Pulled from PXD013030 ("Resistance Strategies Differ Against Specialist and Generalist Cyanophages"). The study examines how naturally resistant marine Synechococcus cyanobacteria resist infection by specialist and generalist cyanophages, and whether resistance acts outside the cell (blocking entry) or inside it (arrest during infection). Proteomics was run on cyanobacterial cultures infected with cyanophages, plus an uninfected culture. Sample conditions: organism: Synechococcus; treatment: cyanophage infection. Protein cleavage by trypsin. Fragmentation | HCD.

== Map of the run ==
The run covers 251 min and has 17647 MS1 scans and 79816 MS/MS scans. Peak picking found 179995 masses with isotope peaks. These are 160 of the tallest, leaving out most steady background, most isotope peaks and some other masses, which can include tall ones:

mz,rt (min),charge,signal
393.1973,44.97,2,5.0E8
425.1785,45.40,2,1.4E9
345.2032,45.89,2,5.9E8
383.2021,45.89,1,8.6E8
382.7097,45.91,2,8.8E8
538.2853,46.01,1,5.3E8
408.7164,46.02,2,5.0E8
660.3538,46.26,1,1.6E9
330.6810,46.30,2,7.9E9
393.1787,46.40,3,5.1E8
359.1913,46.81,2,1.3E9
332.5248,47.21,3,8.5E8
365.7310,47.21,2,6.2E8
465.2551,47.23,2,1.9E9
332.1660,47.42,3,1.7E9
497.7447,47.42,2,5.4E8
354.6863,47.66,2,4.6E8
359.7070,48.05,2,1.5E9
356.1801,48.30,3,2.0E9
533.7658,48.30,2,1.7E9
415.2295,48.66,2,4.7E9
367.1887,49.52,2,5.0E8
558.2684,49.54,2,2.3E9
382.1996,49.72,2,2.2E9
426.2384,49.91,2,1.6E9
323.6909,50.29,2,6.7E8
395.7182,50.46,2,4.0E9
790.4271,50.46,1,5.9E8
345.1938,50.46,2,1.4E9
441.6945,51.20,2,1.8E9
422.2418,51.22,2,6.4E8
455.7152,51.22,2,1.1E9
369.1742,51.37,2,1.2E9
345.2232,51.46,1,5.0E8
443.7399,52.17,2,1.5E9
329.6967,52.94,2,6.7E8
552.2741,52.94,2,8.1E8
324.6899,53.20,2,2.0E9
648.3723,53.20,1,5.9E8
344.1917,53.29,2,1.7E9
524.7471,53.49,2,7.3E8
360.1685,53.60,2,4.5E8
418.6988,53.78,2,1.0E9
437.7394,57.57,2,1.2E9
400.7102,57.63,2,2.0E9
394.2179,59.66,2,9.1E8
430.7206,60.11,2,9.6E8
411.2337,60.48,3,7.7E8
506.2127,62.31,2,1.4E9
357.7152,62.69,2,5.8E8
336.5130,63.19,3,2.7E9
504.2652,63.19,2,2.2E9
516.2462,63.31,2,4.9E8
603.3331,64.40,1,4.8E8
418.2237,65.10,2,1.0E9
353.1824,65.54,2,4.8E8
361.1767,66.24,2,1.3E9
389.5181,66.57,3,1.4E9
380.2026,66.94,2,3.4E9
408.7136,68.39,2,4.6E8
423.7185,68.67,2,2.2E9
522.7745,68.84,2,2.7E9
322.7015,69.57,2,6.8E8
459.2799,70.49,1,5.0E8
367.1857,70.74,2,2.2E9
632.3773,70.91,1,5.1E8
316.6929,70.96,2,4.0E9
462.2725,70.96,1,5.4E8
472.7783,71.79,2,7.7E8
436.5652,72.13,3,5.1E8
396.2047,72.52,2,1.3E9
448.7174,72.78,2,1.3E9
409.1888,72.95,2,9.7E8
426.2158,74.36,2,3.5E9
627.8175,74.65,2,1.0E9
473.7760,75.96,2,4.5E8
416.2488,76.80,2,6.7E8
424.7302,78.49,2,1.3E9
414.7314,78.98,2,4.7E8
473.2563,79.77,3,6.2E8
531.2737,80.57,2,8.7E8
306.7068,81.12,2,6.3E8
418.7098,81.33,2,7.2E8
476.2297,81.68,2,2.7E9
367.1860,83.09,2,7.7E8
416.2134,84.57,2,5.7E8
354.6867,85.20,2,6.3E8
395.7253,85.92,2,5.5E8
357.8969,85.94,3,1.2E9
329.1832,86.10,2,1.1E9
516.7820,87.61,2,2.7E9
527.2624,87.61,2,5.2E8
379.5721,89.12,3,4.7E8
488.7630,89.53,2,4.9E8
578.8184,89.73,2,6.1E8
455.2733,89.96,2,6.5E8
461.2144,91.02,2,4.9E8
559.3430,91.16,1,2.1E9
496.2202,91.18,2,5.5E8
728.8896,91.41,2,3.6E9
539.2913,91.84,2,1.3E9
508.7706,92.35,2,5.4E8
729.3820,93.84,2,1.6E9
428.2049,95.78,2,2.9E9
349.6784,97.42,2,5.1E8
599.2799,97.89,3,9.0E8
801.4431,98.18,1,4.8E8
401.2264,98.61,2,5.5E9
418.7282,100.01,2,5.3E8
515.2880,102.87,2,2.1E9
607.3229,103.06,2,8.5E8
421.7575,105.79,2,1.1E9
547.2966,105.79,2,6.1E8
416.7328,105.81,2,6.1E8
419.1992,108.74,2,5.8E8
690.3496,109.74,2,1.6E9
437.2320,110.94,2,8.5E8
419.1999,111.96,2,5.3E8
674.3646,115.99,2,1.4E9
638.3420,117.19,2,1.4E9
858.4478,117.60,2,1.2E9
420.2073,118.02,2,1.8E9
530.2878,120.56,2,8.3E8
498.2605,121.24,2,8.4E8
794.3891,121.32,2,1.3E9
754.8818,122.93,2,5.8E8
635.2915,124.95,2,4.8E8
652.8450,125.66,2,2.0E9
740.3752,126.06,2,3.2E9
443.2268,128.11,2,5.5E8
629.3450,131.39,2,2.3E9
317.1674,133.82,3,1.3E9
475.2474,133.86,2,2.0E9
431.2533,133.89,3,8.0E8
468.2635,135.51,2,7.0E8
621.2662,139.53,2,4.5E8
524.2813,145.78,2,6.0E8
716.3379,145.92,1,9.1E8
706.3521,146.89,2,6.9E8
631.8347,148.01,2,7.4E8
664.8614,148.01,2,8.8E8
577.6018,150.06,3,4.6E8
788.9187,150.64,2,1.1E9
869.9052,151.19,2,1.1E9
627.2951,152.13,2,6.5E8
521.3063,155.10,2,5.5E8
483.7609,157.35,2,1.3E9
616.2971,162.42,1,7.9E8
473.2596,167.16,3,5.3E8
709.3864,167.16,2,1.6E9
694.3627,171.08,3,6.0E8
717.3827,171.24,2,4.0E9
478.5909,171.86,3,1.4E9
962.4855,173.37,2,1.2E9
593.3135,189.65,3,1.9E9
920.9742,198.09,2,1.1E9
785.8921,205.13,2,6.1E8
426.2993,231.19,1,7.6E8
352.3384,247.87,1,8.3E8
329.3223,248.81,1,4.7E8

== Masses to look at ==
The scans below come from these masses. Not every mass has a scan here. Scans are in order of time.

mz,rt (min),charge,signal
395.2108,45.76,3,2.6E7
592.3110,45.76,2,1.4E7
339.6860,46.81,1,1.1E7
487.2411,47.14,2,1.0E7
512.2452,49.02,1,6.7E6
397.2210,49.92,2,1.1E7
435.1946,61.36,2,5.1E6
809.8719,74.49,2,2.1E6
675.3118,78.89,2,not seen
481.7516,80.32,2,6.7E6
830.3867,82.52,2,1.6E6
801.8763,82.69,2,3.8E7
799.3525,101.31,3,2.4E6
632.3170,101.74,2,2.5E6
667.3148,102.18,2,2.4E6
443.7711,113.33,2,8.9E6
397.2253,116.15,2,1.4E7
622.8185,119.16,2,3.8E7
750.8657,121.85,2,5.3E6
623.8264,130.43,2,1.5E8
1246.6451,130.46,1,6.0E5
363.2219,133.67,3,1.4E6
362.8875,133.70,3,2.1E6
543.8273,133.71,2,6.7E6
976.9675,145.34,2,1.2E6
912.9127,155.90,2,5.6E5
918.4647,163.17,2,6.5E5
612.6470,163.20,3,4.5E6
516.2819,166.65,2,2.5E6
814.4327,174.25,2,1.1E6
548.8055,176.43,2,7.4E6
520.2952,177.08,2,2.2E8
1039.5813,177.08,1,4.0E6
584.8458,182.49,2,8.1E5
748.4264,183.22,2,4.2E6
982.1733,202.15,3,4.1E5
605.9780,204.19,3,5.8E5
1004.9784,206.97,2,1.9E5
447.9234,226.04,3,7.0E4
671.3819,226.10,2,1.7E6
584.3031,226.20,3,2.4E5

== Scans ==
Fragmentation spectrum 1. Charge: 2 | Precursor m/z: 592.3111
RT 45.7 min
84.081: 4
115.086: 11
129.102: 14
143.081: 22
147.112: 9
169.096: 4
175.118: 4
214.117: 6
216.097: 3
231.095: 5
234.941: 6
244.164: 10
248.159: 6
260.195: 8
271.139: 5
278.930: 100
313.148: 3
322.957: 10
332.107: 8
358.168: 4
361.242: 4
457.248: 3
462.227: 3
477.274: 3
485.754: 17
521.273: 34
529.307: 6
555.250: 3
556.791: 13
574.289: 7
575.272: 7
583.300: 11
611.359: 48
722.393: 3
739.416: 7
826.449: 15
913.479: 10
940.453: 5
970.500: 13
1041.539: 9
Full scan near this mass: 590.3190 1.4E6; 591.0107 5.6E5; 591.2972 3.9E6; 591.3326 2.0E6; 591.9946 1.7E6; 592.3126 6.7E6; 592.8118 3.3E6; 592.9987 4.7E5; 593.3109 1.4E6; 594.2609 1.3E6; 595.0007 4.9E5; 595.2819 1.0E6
What each peak is: 84.081 [immonium K-NH3], 115.086 [a2], 129.102 [y1-H2O], 143.081 [b2], 147.112 [y1], 214.117 [b3], 216.097 [SQ internal], 244.164 [y2], 271.139 [b4], 313.148 [SQP internal], 358.168 [b5], 457.248 [y8(2+)], 485.754 [y9(2+)], 521.273 [y10(2+)], 555.250 [b7-H2O], 556.791 [y11(2+)], 583.300 [p-H2O(2+)], 611.359 [y5], 722.393 [y6-NH3], 739.416 [y6], 826.449 [y7], 913.479 [y8], 940.453 [b10], 970.500 [y9], 1041.539 [y10]
Potential peptides:
* AAAGSSQPNRPK (99%)

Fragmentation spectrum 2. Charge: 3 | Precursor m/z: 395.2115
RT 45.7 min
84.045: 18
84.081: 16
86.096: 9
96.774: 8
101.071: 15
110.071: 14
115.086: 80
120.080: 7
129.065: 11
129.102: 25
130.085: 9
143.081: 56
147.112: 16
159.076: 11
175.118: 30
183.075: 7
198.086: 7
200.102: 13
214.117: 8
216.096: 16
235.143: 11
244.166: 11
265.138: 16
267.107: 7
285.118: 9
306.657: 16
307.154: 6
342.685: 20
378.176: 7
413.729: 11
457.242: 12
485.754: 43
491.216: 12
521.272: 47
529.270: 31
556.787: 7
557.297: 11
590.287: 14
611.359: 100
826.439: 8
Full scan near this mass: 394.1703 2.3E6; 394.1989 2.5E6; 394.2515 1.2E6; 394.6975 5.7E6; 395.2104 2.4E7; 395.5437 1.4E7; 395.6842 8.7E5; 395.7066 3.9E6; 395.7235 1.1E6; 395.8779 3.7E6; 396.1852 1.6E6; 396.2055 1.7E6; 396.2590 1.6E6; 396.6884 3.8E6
The same neutral mass as scan 1, in a different charge state and at about the same time. The peaks in common include scan 1's b3, y1, y2, y5, y8(2+), y9(2+), y10(2+) and y11(2+).
What each peak is: 84.045 [immonium Q-NH3], 84.081 [immonium K-NH3], 101.071 [immonium Q], 115.086 [a2], 129.065 [AG internal], 129.102 [y1-H2O], 130.085 [y1-NH3], 143.081 [b2], 147.112 [y1], 198.086 [SQ-H2O internal], 200.102 [AAG internal], 214.117 [b3], 216.096 [SQ internal], 244.166 [y2], 413.729 [y7(2+)], 457.242 [y8(2+)], 485.754 [y9(2+)], 521.272 [y10(2+)], 556.787 [y11(2+)], 611.359 [y5]
Potential peptides:
* AAAGSSQPNRPK (99%)

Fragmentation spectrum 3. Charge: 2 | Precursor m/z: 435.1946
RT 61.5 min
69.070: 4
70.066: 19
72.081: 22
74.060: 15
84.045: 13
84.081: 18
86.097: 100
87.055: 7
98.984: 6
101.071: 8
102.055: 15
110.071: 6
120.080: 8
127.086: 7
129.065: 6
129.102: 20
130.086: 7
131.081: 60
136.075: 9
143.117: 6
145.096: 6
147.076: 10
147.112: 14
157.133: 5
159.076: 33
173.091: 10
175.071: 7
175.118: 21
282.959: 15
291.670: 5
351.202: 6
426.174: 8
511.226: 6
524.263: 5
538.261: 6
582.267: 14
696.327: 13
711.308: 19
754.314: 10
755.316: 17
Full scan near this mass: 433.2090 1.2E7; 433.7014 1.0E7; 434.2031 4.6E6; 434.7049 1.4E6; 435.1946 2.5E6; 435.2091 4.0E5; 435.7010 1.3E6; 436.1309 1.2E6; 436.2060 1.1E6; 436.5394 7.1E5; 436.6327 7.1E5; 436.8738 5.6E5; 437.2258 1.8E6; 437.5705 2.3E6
What each peak is: 84.045 [immonium E-H2O], 84.081 [immonium K-NH3], 102.055 [immonium E], 120.080 [immonium F], 129.102 [y1-H2O], 130.086 [y1-NH3], 131.081 [a2], 147.112 [y1], 159.076 [b2], 351.202 [y3], 511.226 [y4], 582.267 [y5], 711.308 [y6]
Potential peptides:
* SAEAC[+57.0215]GFK (99%)

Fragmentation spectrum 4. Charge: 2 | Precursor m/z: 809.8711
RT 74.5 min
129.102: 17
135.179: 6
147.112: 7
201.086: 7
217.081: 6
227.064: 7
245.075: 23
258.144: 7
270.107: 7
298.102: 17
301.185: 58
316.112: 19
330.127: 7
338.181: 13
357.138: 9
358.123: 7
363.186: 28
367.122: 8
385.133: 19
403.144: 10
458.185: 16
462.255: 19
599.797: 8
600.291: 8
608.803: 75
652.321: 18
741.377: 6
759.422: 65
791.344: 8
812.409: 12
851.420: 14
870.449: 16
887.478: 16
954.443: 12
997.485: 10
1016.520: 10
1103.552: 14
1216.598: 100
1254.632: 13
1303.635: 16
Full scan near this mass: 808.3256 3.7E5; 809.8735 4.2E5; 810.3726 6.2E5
What each peak is: 129.102 [y1-H2O], 147.112 [y1], 201.086 [SP[+15.9949] internal], 217.081 [a2], 227.064 [b2-H2O], 245.075 [b2], 258.144 [y2-H2O], 298.102 [b3-H2O], 316.112 [b3], 330.127 [P[+15.9949]SE internal], 363.186 [y3], 385.133 [b4-H2O], 403.144 [b4], 458.185 [P[+15.9949]SEQ internal], 462.255 [y4], 599.797 [y11-H2O(2+)], 600.291 [y11-NH3(2+)], 608.803 [y11(2+)], 652.321 [y12(2+)], 759.422 [y7], 870.449 [y8-NH3], 887.478 [y8], 1016.520 [y9], 1103.552 [y10], 1216.598 [y11], 1303.635 [y12]
Potential peptides:
* EDASP[+15.9949]SEQPTVVSEK (90%)

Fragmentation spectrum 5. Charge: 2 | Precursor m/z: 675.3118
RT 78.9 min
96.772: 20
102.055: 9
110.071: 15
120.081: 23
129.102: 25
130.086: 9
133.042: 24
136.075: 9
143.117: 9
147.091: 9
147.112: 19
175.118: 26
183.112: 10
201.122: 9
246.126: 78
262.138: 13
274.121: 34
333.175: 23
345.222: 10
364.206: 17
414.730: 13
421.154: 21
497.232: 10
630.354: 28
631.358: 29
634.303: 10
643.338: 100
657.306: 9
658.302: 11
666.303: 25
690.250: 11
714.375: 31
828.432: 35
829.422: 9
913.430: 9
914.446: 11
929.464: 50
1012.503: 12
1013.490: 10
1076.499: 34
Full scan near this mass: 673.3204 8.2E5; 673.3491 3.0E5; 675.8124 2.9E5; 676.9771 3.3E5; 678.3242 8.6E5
What each peak is: 129.102 [y1-H2O], 130.086 [y1-NH3], 133.042 [a1], 147.112 [y1], 246.126 [a2], 262.138 [y2], 274.121 [b2], 333.175 [y3], 421.154 [b3], 497.232 [PGGVAD internal], 643.338 [y7], 666.303 [p-H2O(2+)], 690.250 [b6-NH3], 714.375 [y8], 929.464 [y10], 1012.503 [y11-CH4SO], 1076.499 [y11]
Potential peptides:
* C[+57.0215]LM[+15.9949]TNAPGGVADK (99%)

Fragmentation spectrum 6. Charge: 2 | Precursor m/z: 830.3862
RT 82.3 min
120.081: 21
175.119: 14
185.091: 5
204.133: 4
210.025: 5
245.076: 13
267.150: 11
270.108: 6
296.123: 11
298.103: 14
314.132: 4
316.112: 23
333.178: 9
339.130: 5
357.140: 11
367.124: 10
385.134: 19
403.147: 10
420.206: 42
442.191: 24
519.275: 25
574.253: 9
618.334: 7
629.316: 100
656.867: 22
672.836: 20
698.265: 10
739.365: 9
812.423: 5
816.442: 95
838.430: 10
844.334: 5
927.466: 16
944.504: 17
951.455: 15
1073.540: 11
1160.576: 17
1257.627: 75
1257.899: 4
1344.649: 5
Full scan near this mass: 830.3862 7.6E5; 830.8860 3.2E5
Against scan 4, this peptide measures about 41.03 Da heavier. Recurring here: scan 4's b2, b3 and b4. Moved by the same mass, divided by the ion's charge: that scan's y11 to 1257.627, y11(2+) to 629.316, y12 to 1344.649, y12(2+) to 672.836.
What each peak is: 185.091 [SP internal], 204.133 [y1], 245.076 [b2], 296.123 [PSE-H2O internal], 298.103 [b3-H2O], 314.132 [PSE internal], 316.112 [b3], 333.178 [y2], 385.134 [b4-H2O], 403.147 [b4], 420.206 [y3], 442.191 [PSEQ internal], 519.275 [y4], 618.334 [y5], 629.316 [y11(2+)], 672.836 [y12(2+)], 698.265 [b7-H2O], 816.442 [y7], 844.334 [b8], 927.466 [y8-NH3], 944.504 [y8], 1073.540 [y9], 1160.576 [y10], 1257.627 [y11], 1344.649 [y12]
Potential peptides:
* EDASPSEQPTVVSEK[+57.0215] (65%)
* EDASPSEQPTVVSE[+57.0215]K (10%)

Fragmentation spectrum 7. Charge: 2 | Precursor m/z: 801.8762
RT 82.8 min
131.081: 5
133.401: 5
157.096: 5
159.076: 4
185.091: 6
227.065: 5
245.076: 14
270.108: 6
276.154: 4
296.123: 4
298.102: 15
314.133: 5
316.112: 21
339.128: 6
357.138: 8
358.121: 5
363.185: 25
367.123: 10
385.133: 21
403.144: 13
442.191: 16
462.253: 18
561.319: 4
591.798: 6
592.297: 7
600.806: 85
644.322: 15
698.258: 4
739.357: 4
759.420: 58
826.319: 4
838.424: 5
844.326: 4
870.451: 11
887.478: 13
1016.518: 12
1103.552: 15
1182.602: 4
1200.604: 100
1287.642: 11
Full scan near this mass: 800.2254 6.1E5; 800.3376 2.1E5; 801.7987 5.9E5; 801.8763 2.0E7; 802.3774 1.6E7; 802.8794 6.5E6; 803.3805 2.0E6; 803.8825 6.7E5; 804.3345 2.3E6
Relative to scan 4, this peptide measures about 15.99 Da lighter. Recurring here: scan 4's b3, b4, y3, y4, y7, y8, y9 and y10. Shifted by that mass, divided by the ion's charge: scan 4's y11 to 1200.604, y11(2+) to 600.806, y12 to 1287.642, y12(2+) to 644.322.
What each peak is: 131.081 [AS-CO internal], 157.096 [SP-CO internal], 159.076 [AS internal], 185.091 [SP internal], 227.065 [b2-H2O], 245.076 [b2], 276.154 [y2], 296.123 [PSE-H2O internal], 298.102 [b3-H2O], 314.133 [PSE internal], 316.112 [b3], 363.185 [y3], 385.133 [b4-H2O], 403.144 [b4], 442.191 [PSEQ internal], 462.253 [y4], 561.319 [y5], 591.798 [y11-H2O(2+)], 592.297 [y11-NH3(2+)], 600.806 [y11(2+)], 644.322 [y12(2+)], 698.258 [b7-H2O], 759.420 [y7], 826.319 [b8-H2O], 844.326 [b8], 870.451 [y8-NH3], 887.478 [y8], 1016.518 [y9], 1103.552 [y10], 1182.602 [y11-H2O], 1200.604 [y11], 1287.642 [y12]
Potential peptides:
* EDASPSEQPTVVSEK (99%)

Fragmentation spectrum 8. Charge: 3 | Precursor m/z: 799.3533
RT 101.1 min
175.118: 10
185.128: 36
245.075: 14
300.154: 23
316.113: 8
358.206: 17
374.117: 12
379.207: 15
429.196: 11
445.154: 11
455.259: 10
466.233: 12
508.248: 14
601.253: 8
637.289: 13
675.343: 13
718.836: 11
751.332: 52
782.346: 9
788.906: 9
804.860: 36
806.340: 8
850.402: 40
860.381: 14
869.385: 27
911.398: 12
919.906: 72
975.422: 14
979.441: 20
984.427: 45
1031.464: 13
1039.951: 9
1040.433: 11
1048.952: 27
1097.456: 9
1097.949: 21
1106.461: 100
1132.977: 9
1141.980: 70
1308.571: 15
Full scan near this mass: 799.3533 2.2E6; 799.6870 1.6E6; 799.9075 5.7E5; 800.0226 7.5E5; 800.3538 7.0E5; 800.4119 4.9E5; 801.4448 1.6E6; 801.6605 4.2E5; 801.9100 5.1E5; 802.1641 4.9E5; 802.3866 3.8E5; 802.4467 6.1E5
What each peak is: 175.118 [y1], 185.128 [b2], 245.075 [DE internal], 300.154 [b3], 316.113 [ADE internal], 374.117 [DEE internal], 379.207 [y3], 429.196 [b4], 445.154 [ADEE internal], 508.248 [y4], 637.289 [y5], 718.836 [y12(2+)], 751.332 [y6], 804.860 [y14(2+)], 850.402 [y7], 860.381 [y15-H2O(2+)], 869.385 [y15(2+)], 911.398 [y16-NH3(2+)], 919.906 [y16(2+)], 975.422 [y17-H2O(2+)], 979.441 [y8], 984.427 [y17(2+)], 1039.951 [y18-H2O(2+)], 1040.433 [y18-NH3(2+)], 1048.952 [y18(2+)], 1097.456 [y19-H2O(2+)], 1097.949 [y19-NH3(2+)], 1106.461 [y19(2+)], 1132.977 [y20-H2O(2+)], 1141.980 [y20(2+)], 1308.571 [y11]
Potential peptides:
* IADEETEGDKSNQEVNEEGFR (99%)

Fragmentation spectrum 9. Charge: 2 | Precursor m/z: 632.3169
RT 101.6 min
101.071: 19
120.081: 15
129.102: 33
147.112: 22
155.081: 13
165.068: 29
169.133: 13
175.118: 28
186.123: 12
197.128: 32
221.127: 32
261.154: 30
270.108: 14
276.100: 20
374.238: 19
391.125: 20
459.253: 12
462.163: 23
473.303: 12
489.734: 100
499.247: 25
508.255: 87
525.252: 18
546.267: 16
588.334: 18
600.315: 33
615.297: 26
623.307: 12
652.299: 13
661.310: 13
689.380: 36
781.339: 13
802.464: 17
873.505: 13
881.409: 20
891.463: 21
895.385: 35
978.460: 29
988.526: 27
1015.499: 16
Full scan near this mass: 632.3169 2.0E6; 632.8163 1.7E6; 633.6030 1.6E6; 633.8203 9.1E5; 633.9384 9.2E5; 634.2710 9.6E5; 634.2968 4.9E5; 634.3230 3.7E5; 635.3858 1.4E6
What each peak is: 101.071 [immonium Q], 129.102 [y1-H2O], 147.112 [y1], 261.154 [y2], 276.100 [b2], 374.238 [y3], 391.125 [b3], 462.163 [b4], 473.303 [y4], 588.334 [y5], 600.315 [p-CH4SO(2+)], 623.307 [p-H2O(2+)], 689.380 [y6], 802.464 [y7], 873.505 [y8], 988.526 [y9]
Potential peptides:
* M[+15.9949]QDAITN[+0.9840]VINK (99%)

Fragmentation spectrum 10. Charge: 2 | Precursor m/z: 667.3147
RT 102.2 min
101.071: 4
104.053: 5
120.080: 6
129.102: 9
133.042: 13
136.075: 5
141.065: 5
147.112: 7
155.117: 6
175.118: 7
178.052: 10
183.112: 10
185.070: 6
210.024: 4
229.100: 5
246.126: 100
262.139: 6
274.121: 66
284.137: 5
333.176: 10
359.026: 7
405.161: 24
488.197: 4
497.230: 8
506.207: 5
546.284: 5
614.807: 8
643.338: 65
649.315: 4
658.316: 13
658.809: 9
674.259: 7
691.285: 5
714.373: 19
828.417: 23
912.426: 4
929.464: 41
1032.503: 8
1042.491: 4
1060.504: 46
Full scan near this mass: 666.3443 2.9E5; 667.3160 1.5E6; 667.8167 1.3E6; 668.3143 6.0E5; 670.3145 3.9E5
Against scan 5, the neutral mass is about 15.99 Da lighter. The peaks in common include that scan's b2, y1, y2, y3, y7, y8 and y10. Shifted by that mass: that scan's b3 to 405.161, y11 to 1060.504.
What each peak is: 104.053 [immonium M], 129.102 [y1-H2O], 133.042 [a1], 147.112 [y1], 246.126 [a2], 262.139 [y2], 274.121 [b2], 333.176 [y3], 405.161 [b3], 488.197 [b4-H2O], 497.230 [PGGVAD internal], 506.207 [b4], 546.284 [y6], 643.338 [y7], 674.259 [b6-NH3], 691.285 [b6], 714.373 [y8], 828.417 [y9], 929.464 [y10], 1042.491 [y11-H2O], 1060.504 [y11]
Potential peptides:
* C[+57.0215]LMTNAPGGVADK (99%)

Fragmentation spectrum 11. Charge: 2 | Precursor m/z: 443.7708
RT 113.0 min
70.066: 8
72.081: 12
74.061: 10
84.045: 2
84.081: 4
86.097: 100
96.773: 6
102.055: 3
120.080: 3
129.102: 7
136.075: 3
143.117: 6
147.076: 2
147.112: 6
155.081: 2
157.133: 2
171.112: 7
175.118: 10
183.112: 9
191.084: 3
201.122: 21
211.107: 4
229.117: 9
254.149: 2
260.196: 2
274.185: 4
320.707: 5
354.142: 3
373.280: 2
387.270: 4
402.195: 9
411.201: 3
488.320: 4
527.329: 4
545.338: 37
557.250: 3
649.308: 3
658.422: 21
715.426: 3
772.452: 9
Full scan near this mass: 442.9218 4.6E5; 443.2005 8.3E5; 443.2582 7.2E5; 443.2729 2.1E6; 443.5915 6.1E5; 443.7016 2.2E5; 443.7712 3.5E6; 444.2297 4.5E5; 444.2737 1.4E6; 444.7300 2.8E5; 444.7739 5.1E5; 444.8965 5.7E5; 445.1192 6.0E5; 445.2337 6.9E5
What each peak is: 72.081 [immonium V], 74.061 [immonium T], 84.045 [immonium E-H2O], 86.097 [immonium L/I], 102.055 [a1], 143.117 [IG-CO internal], 171.112 [IG internal], 175.118 [y1], 201.122 [a2], 211.107 [b2-H2O], 229.117 [b2], 274.185 [y2], 320.707 [y6-H2O(2+)], 387.270 [y3], 488.320 [y4], 527.329 [y5-H2O], 545.338 [y5], 658.422 [y6]
Potential peptides:
* EVIGTIVR (99%)

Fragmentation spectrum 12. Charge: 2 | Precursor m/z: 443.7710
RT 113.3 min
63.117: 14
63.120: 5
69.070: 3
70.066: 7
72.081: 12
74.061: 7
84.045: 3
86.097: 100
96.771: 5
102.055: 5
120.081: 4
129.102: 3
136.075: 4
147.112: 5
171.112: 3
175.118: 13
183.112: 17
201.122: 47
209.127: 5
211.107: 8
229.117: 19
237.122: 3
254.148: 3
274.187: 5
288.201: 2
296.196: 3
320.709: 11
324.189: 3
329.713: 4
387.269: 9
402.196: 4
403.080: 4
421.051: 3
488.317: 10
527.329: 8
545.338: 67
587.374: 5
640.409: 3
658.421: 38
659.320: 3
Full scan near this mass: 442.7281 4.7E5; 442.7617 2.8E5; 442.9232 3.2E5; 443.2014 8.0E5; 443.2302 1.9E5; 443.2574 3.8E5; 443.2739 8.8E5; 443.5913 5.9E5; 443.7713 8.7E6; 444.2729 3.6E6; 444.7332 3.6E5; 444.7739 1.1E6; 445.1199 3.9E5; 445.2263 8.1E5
The same precursor as scan 11 and at about the same time. Shared peaks include that scan's b2, y1, y2, y3, y4, y5 and y6.
What each peak is: 72.081 [immonium V], 74.061 [immonium T], 84.045 [immonium E-H2O], 86.097 [immonium L/I], 102.055 [a1], 171.112 [IG internal], 175.118 [y1], 201.122 [a2], 211.107 [b2-H2O], 229.117 [b2], 274.187 [y2], 320.709 [y6-H2O(2+)], 324.189 [b3-H2O], 329.713 [y6(2+)], 387.269 [y3], 488.317 [y4], 527.329 [y5-H2O], 545.338 [y5], 640.409 [y6-H2O], 658.421 [y6]
Potential peptides:
* EVIGTIVR (99%)

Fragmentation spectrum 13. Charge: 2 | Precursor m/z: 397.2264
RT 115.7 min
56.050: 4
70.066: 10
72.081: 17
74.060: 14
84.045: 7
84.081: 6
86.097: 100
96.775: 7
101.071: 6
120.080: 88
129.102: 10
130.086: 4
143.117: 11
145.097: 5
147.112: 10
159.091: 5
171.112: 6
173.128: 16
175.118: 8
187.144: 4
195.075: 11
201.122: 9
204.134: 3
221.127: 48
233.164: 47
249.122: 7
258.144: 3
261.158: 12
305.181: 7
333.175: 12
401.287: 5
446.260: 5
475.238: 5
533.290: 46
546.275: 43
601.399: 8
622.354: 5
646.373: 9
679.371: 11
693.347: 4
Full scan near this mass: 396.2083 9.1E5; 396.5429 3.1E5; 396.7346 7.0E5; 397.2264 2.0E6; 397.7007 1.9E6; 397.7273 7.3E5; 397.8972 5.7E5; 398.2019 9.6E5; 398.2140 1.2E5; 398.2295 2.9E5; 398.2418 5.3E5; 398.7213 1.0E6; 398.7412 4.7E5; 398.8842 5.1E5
What each peak is: 84.045 [immonium E-H2O], 84.081 [immonium K-NH3], 86.097 [immonium L/I], 120.080 [immonium F], 129.102 [y1-H2O], 130.086 [y1-NH3], 143.117 [IG-CO internal], 147.112 [y1], 171.112 [IG internal], 173.128 [LS-CO internal], 201.122 [LS internal], 233.164 [a2], 258.144 [y2-H2O], 261.158 [b2], 333.175 [y3], 446.260 [y4], 533.290 [y5], 646.373 [y6]
Potential peptides:
* FLSIGEK (80%)
* FISIGEK (20%)

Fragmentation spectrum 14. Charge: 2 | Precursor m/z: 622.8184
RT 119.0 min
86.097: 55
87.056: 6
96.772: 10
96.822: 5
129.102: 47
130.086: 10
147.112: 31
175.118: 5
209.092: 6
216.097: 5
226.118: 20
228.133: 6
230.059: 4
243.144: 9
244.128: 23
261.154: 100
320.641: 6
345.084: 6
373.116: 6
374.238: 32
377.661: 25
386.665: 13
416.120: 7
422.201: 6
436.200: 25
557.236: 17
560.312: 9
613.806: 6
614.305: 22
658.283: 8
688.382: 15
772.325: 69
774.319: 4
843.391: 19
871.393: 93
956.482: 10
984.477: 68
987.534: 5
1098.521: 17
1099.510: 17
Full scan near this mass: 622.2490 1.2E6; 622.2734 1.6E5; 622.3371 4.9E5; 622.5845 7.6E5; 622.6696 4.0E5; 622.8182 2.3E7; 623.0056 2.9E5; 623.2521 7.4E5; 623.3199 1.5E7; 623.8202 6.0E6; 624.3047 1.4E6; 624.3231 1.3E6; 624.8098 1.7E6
Relative to scan 9, the neutral mass is about 19.00 Da lighter. Recurring here: that scan's y1, y2 and y3.
What each peak is: 86.097 [immonium L/I], 87.056 [immonium N], 129.102 [y1-H2O], 130.086 [y1-NH3], 147.112 [y1], 216.097 [TN internal], 228.133 [IN internal], 243.144 [y2-H2O], 244.128 [y2-NH3], 261.154 [y2], 373.116 [b3], 374.238 [y3], 557.236 [b5], 613.806 [p-H2O(2+)], 614.305 [p-NH3(2+)], 658.283 [b6], 772.325 [b7], 871.393 [b8], 956.482 [a9], 984.477 [b9], 1098.521 [b10]
Potential peptides:
* M[+15.9949]QD[-18.0106]AITNVINK (65%)
* M[+15.9949]QDAIT[-18.0106]NVINK (5%)

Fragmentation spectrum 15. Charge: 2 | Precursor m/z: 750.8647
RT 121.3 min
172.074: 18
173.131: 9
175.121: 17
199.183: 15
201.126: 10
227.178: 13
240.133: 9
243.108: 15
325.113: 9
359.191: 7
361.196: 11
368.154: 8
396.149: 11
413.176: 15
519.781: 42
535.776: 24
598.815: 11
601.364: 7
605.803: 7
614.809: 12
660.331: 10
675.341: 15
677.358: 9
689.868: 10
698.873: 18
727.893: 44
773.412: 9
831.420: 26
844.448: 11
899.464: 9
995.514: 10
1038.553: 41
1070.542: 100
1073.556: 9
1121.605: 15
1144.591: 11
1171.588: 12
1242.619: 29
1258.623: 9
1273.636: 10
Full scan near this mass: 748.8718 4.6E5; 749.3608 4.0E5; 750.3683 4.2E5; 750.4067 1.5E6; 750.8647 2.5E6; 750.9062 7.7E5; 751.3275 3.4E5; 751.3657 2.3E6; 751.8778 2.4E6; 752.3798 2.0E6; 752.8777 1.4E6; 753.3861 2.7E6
What each peak is: 172.074 [b2], 175.121 [y1], 243.108 [b3], 413.176 [b5-H2O], 535.776 [y9(2+)], 660.331 [y5], 773.412 [y6], 844.448 [y7], 1070.542 [y9], 1171.588 [y10], 1258.623 [y11]
Potential peptides:
* GNASTPEALEEQVR (99%)

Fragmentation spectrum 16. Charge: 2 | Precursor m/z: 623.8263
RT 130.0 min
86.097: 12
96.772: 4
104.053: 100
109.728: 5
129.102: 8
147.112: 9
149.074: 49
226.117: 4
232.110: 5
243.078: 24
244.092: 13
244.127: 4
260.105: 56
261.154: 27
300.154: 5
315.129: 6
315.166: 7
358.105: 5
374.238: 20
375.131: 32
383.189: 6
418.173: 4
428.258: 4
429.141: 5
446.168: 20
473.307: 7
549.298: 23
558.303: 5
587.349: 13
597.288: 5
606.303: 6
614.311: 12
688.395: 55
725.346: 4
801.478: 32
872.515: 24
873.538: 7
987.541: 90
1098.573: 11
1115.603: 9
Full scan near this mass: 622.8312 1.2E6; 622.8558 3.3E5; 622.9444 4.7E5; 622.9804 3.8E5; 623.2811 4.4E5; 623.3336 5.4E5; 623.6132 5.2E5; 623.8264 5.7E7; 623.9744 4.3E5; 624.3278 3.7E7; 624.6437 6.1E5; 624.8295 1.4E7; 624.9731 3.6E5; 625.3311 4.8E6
Relative to scan 9, this peptide measures about 16.98 Da lighter. Recurring here: scan 9's y1, y2, y3 and y4.
What each peak is: 86.097 [immonium L/I], 104.053 [immonium M], 129.102 [y1-H2O], 147.112 [y1], 232.110 [a2], 243.078 [b2-NH3], 244.092 [QD internal], 244.127 [y2-NH3], 260.105 [b2], 261.154 [y2], 300.154 [DAI internal], 315.129 [QDA internal], 315.166 [TNV internal], 358.105 [b3-NH3], 374.238 [y3], 375.131 [b3], 418.173 [a4], 429.141 [b4-NH3], 446.168 [b4], 473.307 [y4], 549.298 [y10-H2O(2+)], 558.303 [y10(2+)], 587.349 [y5], 688.395 [y6], 801.478 [y7], 872.515 [y8], 987.541 [y9], 1098.573 [y10-NH3], 1115.603 [y10]
Potential peptides:
* MQDAITNVINK (99%)

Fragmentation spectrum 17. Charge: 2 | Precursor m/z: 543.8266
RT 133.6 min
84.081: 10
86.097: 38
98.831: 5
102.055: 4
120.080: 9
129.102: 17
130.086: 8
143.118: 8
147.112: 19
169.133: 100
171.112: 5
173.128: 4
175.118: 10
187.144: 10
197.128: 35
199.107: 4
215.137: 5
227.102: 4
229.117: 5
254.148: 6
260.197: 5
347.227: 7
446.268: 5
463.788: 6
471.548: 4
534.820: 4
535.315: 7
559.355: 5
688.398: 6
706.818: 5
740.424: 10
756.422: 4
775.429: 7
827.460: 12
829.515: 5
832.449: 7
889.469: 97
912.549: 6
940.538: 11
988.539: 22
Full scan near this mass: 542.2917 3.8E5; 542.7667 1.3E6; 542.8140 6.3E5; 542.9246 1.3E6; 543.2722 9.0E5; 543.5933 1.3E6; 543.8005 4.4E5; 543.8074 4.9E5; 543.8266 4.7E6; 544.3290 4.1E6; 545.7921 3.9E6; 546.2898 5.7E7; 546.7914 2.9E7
What each peak is: 84.081 [immonium K-NH3], 86.097 [immonium L/I], 102.055 [immonium E], 129.102 [y1-H2O], 130.086 [y1-NH3], 147.112 [y1], 260.197 [y2], 347.227 [y3], 534.820 [p-H2O(2+)], 535.315 [p-NH3(2+)], 740.424 [b6], 827.460 [b7], 912.549 [y8-H2O], 940.538 [b8]
Potential peptides:
* RLEVLESLK (90%)

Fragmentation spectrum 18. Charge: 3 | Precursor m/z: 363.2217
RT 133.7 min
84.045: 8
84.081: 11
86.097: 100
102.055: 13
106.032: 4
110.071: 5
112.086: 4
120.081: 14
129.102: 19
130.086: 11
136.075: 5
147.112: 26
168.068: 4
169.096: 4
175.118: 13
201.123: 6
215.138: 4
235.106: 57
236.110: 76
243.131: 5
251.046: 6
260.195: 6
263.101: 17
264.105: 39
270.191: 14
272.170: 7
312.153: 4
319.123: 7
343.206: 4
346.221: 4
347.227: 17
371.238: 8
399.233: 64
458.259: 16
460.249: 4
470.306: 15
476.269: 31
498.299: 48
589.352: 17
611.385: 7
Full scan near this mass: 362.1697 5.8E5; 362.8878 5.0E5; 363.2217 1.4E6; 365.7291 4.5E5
What each peak is: 84.045 [immonium E-H2O], 84.081 [immonium K-NH3], 86.097 [immonium L/I], 102.055 [immonium E], 112.086 [immonium R-NH3], 129.102 [y1-H2O], 130.086 [y1-NH3], 147.112 [y1], 201.123 [SL internal], 215.138 [LE-CO internal], 243.131 [LE internal], 260.195 [y2], 270.191 [b2], 347.227 [y3], 371.238 [a3], 399.233 [b3], 458.259 [y4-H2O], 470.306 [a4], 476.269 [y4], 498.299 [b4], 589.352 [y5], 611.385 [b5]
Potential peptides:
* RLEVLESLK at M+1 (99%)

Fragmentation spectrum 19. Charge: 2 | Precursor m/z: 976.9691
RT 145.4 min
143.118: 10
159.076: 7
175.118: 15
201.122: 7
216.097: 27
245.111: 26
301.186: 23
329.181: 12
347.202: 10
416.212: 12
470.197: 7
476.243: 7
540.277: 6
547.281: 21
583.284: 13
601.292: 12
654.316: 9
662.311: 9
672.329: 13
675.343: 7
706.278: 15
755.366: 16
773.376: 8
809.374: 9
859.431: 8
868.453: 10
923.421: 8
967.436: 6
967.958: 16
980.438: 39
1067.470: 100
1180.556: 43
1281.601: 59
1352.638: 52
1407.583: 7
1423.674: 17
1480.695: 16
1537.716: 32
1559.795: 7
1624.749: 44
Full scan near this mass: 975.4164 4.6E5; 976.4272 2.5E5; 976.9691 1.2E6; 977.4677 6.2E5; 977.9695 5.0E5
What each peak is: 159.076 [b2], 175.118 [y1], 201.122 [IS internal], 216.097 [b3], 301.186 [a4], 329.181 [b4], 347.202 [y3], 416.212 [b5], 476.243 [y4], 547.281 [y5], 583.284 [b8-H2O], 601.292 [b8], 654.316 [b9-H2O], 662.311 [y6], 672.329 [b9], 755.366 [b10-H2O], 773.376 [b10], 809.374 [y7], 868.453 [b11-H2O], 923.421 [y8], 967.958 [p-H2O(2+)], 980.438 [y9], 1067.470 [y10], 1180.556 [y11], 1281.601 [y12], 1352.638 [y13], 1423.674 [y14], 1480.695 [y15], 1537.716 [y16], 1624.749 [y17]
Potential peptides:
* SAGISGGAATISGNFDAETAR (99%)

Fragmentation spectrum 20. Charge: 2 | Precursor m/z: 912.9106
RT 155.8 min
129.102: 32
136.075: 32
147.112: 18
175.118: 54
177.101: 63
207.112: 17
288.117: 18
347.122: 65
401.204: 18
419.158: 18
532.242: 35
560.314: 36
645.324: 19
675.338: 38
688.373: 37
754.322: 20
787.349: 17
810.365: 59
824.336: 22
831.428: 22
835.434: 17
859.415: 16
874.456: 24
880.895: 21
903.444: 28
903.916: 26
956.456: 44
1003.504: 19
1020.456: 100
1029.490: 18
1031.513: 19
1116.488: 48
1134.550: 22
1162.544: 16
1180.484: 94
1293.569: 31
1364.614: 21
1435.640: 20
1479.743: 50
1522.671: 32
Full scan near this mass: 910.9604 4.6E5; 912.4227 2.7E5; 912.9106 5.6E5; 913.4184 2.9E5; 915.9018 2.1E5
What each peak is: 175.118 [y1], 288.117 [TGE internal], 401.204 [TGEL internal], 419.158 [b4], 532.242 [b5], 645.324 [b6], 787.349 [b7-H2O], 824.336 [y7], 956.456 [y9-CH4SO], 1020.456 [y9], 1116.488 [y10-CH4SO], 1180.484 [y10], 1293.569 [y11]
Potential peptides:
* MTGELIC[+57.0215]PVAM[+15.9949]ENGMR (75%)
* MTGELIC[+57.0215]PVAMENGM[+15.9949]R (10%)

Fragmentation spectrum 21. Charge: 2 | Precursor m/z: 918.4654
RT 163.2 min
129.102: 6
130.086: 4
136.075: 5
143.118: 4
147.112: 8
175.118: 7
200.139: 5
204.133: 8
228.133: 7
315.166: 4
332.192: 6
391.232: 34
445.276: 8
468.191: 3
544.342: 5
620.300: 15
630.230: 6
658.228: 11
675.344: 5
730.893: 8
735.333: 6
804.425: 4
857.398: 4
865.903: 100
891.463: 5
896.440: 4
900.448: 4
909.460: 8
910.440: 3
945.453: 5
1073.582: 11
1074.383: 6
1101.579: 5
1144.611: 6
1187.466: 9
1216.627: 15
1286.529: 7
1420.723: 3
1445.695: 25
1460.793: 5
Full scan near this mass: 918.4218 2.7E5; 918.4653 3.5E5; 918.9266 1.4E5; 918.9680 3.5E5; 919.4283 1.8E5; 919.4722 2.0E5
What each peak is: 129.102 [y1-H2O], 130.086 [y1-NH3], 147.112 [y1], 315.166 [GGSI internal], 332.192 [IAF internal], 391.232 [y3], 620.300 [y6], 675.344 [y12(2+)], 735.333 [y7], 891.463 [b9], 909.460 [p-H2O(2+)], 945.453 [y9], 1216.627 [b12], 1420.723 [y13], 1445.695 [b15]
Potential peptides:
* TGGSIAFTRPLN[+0.9840]GGDPFK (90%)

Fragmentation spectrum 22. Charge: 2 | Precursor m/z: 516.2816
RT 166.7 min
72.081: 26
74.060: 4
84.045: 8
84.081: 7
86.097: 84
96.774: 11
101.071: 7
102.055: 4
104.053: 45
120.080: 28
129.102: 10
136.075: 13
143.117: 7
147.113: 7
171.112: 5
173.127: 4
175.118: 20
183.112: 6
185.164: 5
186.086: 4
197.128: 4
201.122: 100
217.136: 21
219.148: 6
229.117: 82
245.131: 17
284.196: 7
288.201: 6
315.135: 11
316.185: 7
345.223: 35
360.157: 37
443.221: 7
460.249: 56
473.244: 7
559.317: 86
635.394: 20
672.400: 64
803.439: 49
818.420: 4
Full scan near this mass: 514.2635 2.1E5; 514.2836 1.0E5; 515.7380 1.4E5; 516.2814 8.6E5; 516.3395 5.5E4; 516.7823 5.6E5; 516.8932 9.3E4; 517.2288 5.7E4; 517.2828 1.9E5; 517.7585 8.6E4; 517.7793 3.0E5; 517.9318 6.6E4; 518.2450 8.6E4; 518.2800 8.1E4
What each peak is: 72.081 [immonium V], 86.097 [immonium L/I], 104.053 [immonium M], 143.117 [GL-CO internal], 171.112 [GL internal], 175.118 [y1], 201.122 [a2], 217.136 [LM-CO internal], 229.117 [b2], 245.131 [LM internal], 288.201 [y2], 345.223 [y3], 360.157 [b3], 443.221 [y4-NH3], 460.249 [y4], 473.244 [b4], 559.317 [y5], 672.400 [y6], 803.439 [y7]
Potential peptides:
* DLMLVN[+0.9840]GLR (99%)

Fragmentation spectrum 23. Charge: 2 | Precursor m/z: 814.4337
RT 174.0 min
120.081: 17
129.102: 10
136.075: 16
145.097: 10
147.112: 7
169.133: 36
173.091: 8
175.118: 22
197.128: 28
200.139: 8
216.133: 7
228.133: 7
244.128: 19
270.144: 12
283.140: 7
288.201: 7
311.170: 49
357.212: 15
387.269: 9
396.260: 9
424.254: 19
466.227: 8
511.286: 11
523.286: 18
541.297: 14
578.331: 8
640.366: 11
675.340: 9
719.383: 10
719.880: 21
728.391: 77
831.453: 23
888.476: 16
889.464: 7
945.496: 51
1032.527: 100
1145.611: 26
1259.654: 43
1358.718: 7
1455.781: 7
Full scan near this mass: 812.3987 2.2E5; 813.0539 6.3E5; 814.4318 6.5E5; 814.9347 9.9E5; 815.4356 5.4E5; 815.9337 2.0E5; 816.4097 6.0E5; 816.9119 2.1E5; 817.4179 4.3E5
What each peak is: 145.097 [a2], 169.133 [PV-CO internal], 173.091 [b2], 175.118 [y1], 197.128 [PV internal], 200.139 [NL-CO internal], 228.133 [NL internal], 270.144 [b3], 288.201 [y2], 311.170 [PVN internal], 387.269 [y3], 424.254 [PVNL internal], 466.227 [b5-NH3], 511.286 [PVNLS internal], 578.331 [b6-H2O], 719.383 [y14-H2O(2+)], 719.880 [y14-NH3(2+)], 728.391 [y14(2+)], 831.453 [y7], 888.476 [y8], 945.496 [y9], 1032.527 [y10], 1145.611 [y11], 1259.654 [y12], 1358.718 [y13], 1455.781 [y14]
Potential peptides:
* TAPVNLSGGSLEDVIR (99%)

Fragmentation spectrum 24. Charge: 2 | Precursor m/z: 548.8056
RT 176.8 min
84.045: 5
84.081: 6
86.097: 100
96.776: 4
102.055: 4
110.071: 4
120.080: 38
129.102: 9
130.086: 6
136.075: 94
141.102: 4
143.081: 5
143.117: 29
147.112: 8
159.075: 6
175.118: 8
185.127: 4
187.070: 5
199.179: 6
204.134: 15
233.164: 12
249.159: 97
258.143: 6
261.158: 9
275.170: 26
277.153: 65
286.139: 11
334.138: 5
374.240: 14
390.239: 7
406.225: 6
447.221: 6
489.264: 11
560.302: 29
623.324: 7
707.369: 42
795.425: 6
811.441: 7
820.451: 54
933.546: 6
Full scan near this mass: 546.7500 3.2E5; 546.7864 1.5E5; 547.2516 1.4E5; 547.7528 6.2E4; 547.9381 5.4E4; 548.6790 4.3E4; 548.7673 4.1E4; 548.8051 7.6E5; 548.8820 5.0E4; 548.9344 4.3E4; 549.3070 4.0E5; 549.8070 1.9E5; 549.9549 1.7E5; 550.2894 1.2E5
What each peak is: no ion series assigned
Potential peptides: unknown

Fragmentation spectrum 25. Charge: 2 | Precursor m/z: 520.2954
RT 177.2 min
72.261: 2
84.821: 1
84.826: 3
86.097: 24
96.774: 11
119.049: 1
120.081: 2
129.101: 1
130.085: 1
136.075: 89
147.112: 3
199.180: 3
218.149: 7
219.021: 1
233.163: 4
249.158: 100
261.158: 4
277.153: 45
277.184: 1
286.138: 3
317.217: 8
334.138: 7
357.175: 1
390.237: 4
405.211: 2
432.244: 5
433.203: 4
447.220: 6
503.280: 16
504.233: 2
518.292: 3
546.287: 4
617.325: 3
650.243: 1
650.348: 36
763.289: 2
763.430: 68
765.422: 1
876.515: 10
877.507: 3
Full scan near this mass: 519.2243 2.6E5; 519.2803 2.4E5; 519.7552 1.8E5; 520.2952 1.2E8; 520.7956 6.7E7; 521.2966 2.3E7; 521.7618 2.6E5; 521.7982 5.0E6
What each peak is: 86.097 [immonium L/I], 120.081 [immonium F], 129.101 [y1-H2O], 130.085 [y1-NH3], 136.075 [immonium Y], 147.112 [y1], 218.149 [y2], 233.163 [LF-CO internal], 249.158 [a2], 261.158 [LF internal], 277.153 [b2], 286.138 [ADV internal], 317.217 [y3], 334.138 [FAD internal], 357.175 [ADVA internal], 390.237 [b3], 432.244 [y4], 433.203 [FADV internal], 447.220 [LFAD internal], 503.280 [y5], 650.348 [y6], 763.430 [y7], 876.515 [y8]
Potential peptides:
* YLLFADVAK (99%)

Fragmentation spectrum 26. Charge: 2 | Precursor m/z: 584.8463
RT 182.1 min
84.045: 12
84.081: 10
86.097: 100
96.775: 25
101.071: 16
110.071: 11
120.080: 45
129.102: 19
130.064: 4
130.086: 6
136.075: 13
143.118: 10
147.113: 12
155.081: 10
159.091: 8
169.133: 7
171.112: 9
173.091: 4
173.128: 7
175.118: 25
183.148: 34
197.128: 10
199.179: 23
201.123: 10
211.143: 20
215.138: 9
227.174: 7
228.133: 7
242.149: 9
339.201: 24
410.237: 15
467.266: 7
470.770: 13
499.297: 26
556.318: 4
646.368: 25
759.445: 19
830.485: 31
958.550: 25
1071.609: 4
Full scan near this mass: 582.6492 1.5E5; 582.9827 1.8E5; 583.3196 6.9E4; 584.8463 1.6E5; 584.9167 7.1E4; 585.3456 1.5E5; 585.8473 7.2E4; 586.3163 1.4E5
What each peak is: 84.045 [immonium Q-NH3], 86.097 [immonium L/I], 101.071 [immonium Q], 120.080 [immonium F], 143.118 [GL-CO internal], 155.081 [PG internal], 171.112 [GL internal], 175.118 [y1], 183.148 [a2], 211.143 [b2], 228.133 [GGL internal], 242.149 [LQ internal], 339.201 [b3], 410.237 [b4], 499.297 [y5], 646.368 [y6], 759.445 [y7], 830.485 [y8], 958.550 [y9]
Potential peptides:
* PLQALFPGGLR (99%)

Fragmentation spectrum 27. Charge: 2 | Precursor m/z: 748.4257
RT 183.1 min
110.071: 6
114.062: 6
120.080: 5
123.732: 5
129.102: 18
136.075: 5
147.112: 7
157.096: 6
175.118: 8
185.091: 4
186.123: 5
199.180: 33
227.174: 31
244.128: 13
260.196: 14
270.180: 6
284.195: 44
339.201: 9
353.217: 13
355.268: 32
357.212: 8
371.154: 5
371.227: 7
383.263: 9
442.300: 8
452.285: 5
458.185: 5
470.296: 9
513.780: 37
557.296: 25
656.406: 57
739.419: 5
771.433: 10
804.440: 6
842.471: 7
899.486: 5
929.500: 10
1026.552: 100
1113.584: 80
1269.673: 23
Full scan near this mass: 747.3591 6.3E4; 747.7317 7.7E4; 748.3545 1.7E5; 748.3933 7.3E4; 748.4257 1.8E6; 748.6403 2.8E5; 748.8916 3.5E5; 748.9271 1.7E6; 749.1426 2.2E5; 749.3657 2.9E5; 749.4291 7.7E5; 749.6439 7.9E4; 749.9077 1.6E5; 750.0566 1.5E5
What each peak is: 129.102 [GV-CO internal], 157.096 [GV internal], 175.118 [y1], 185.091 [SP internal], 199.180 [a2], 227.174 [b2], 244.128 [GVS internal], 270.180 [LGV internal], 284.195 [b3], 355.268 [a4], 357.212 [LGVS internal], 371.154 [PSAD internal], 383.263 [b4], 442.300 [a5], 452.285 [b5-H2O], 470.296 [b5], 513.780 [y10(2+)], 557.296 [y11(2+)], 656.406 [y6], 739.419 [p-H2O(2+)], 771.433 [y7], 842.471 [y8], 929.500 [y9], 1026.552 [y10], 1113.584 [y11], 1269.673 [y13]
Potential peptides:
* LLGVSPSADPASILR (99%)

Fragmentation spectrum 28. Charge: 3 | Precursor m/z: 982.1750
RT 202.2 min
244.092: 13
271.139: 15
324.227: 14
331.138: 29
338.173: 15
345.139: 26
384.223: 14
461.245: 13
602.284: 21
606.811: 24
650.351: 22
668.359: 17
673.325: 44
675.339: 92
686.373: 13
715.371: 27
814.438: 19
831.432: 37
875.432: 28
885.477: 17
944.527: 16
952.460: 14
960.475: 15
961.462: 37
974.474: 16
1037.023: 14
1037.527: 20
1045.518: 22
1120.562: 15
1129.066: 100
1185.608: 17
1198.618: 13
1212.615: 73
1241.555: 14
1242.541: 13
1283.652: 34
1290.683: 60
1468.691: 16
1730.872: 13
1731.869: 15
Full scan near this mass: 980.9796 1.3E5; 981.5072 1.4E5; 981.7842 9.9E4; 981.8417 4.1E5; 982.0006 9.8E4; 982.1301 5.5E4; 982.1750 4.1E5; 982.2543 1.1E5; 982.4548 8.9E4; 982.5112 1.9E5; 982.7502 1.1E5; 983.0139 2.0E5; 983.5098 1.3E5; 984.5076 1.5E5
What each peak is: no ion series assigned
Potential peptides: unidentified

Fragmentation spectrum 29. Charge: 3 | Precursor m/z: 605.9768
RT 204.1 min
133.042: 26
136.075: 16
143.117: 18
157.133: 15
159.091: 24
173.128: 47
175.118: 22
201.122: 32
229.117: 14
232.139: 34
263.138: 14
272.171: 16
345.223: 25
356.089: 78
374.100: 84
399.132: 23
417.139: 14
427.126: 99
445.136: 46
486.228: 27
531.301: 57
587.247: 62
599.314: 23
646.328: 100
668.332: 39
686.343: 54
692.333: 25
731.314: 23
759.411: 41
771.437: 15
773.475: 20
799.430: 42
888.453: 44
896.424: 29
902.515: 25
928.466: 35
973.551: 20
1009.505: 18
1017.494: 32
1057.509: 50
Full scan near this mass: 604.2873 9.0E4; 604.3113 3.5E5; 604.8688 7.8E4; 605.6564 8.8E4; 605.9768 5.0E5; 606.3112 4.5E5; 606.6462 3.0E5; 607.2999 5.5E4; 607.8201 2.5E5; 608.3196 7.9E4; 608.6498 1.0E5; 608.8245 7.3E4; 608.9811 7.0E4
What each peak is: 159.091 [immonium W], 173.128 [IS-CO internal], 175.118 [y1], 201.122 [IS internal], 232.139 [y2], 345.223 [y3], 486.228 [b4], 531.301 [y4], 599.314 [b5], 646.328 [y5], 668.332 [b6-H2O], 686.343 [b6], 759.411 [y6], 771.437 [a7], 799.430 [b7], 888.453 [y7], 928.466 [b8], 1017.494 [y8], 1057.509 [b9]
Potential peptides:
* RVDDISLEEIDWLGR (99%)
Probable second peptide in the scan: IDTGSQELAESVDLVIK, charge 3, m/z 606.32; its peaks: 229.117 [b2], 731.314 [b7], 773.475 [y7], 902.515 [y8], 973.551 [y9]

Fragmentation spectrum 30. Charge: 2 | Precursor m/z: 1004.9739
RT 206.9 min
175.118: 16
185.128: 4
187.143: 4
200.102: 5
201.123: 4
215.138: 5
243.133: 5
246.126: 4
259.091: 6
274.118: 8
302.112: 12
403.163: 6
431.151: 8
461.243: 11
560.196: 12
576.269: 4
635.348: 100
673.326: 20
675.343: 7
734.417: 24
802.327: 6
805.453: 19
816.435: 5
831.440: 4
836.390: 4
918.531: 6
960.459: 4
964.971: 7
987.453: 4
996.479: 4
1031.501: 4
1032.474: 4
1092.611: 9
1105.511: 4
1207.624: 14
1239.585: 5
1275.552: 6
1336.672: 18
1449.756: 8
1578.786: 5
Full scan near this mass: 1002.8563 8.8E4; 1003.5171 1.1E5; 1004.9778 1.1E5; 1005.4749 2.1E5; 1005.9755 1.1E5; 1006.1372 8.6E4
What each peak is: 175.118 [y1], 185.128 [LA internal], 201.123 [SL internal], 215.138 [EL-CO internal], 243.133 [EL internal], 259.091 [EE internal], 274.118 [a2], 302.112 [b2], 403.163 [a3], 431.151 [b3], 560.196 [b4], 635.348 [y5], 734.417 [y6], 802.327 [b6], 805.453 [y7], 918.531 [y8], 1092.611 [y10], 1207.624 [y11], 1275.552 [b11], 1336.672 [y12], 1449.756 [y13], 1578.786 [y14]
Potential peptides:
* DWEELEDSSLAVPYTVR (99%)

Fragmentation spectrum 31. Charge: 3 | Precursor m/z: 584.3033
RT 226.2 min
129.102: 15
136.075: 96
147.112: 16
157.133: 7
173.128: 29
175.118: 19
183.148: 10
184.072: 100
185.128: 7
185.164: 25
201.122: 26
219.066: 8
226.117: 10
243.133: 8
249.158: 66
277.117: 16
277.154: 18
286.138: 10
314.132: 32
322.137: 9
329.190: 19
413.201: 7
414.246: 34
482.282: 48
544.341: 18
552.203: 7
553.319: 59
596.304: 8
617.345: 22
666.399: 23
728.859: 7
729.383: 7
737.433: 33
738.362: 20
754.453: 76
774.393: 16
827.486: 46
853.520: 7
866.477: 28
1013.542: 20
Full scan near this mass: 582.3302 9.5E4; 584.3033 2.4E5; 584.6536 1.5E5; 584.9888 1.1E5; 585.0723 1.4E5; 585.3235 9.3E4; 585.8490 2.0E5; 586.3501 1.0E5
What each peak is: 136.075 [immonium Y], 157.133 [AL-CO internal], 175.118 [y1], 185.128 [AL internal], 243.133 [LE internal], 249.158 [a2], 277.117 [FE internal], 277.154 [b2], 482.282 [y4], 553.319 [y5], 666.399 [y6], 728.859 [y13-H2O(2+)], 737.433 [y7], 866.477 [y8], 1013.542 [y9]
Potential peptides:
* YLEQGFFEALAGLHR (99%)

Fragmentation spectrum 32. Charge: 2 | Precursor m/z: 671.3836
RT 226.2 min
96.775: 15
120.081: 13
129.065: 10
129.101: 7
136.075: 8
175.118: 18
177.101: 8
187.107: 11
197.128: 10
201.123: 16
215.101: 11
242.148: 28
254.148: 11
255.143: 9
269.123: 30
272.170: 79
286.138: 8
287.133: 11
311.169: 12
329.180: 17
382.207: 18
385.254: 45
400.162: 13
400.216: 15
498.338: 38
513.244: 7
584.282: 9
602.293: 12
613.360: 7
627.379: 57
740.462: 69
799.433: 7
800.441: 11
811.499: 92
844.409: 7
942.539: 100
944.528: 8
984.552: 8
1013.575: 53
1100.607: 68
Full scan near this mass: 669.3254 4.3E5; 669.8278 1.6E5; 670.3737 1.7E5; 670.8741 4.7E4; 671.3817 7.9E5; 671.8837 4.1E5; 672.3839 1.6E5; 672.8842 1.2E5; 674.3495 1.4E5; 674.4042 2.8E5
What each peak is: 129.065 [b2], 175.118 [y1], 201.123 [LS internal], 242.148 [b3], 255.143 [y2-NH3], 272.170 [y2], 311.169 [b4-H2O], 329.180 [b4], 382.207 [b5-H2O], 385.254 [y3], 400.216 [b5], 498.338 [y4], 513.244 [b6-H2O], 584.282 [b7-H2O], 602.293 [b7], 627.379 [y5], 740.462 [y6], 811.499 [y7], 942.539 [y8], 1013.575 [y9], 1100.607 [y10]
Potential peptides:
* GALSAMALELLPR (99%)

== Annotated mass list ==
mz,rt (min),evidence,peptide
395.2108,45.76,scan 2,AAAGSSQPNRPK
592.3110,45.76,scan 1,AAAGSSQPNRPK
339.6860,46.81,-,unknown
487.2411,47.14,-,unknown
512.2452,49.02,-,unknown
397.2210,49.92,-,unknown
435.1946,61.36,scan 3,SAEAC[+57.0215]GFK
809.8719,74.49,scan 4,EDASP[+15.9949]SEQPTVVSEK
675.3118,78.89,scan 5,C[+57.0215]LM[+15.9949]TNAPGGVADK
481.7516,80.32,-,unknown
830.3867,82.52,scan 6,EDASPSEQPTVVSEK[+57.0215] (uncertain)
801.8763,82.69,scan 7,EDASPSEQPTVVSEK
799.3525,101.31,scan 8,IADEETEGDKSNQEVNEEGFR
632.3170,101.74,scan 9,M[+15.9949]QDAITN[+0.9840]VINK
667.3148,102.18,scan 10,C[+57.0215]LMTNAPGGVADK
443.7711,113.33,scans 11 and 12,EVIGTIVR
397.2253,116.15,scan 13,FLSIGEK (I or L uncertain)
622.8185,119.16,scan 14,M[+15.9949]QD[-18.0106]AITNVINK (uncertain)
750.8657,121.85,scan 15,GNASTPEALEEQVR
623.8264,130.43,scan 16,MQDAITNVINK
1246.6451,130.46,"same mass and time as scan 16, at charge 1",MQDAITNVINK
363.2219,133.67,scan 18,RLEVLESLK at M+1
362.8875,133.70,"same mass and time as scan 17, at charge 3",RLEVLESLK
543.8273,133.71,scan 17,RLEVLESLK
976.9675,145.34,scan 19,SAGISGGAATISGNFDAETAR
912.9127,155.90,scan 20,MTGELIC[+57.0215]PVAM[+15.9949]ENGMR (site uncertain)
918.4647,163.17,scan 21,TGGSIAFTRPLN[+0.9840]GGDPFK
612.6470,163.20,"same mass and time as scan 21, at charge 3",TGGSIAFTRPLN[+0.9840]GGDPFK
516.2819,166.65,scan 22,DLMLVN[+0.9840]GLR
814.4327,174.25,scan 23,TAPVNLSGGSLEDVIR
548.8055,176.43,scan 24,unknown
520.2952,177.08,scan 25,YLLFADVAK
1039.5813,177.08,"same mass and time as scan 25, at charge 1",YLLFADVAK
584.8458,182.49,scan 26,PLQALFPGGLR
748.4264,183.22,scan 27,LLGVSPSADPASILR
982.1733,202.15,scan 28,unknown
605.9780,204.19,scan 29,RVDDISLEEIDWLGR
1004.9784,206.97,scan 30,DWEELEDSSLAVPYTVR
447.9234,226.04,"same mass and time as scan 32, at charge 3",GALSAMALELLPR
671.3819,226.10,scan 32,GALSAMALELLPR
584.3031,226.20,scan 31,YLEQGFFEALAGLHR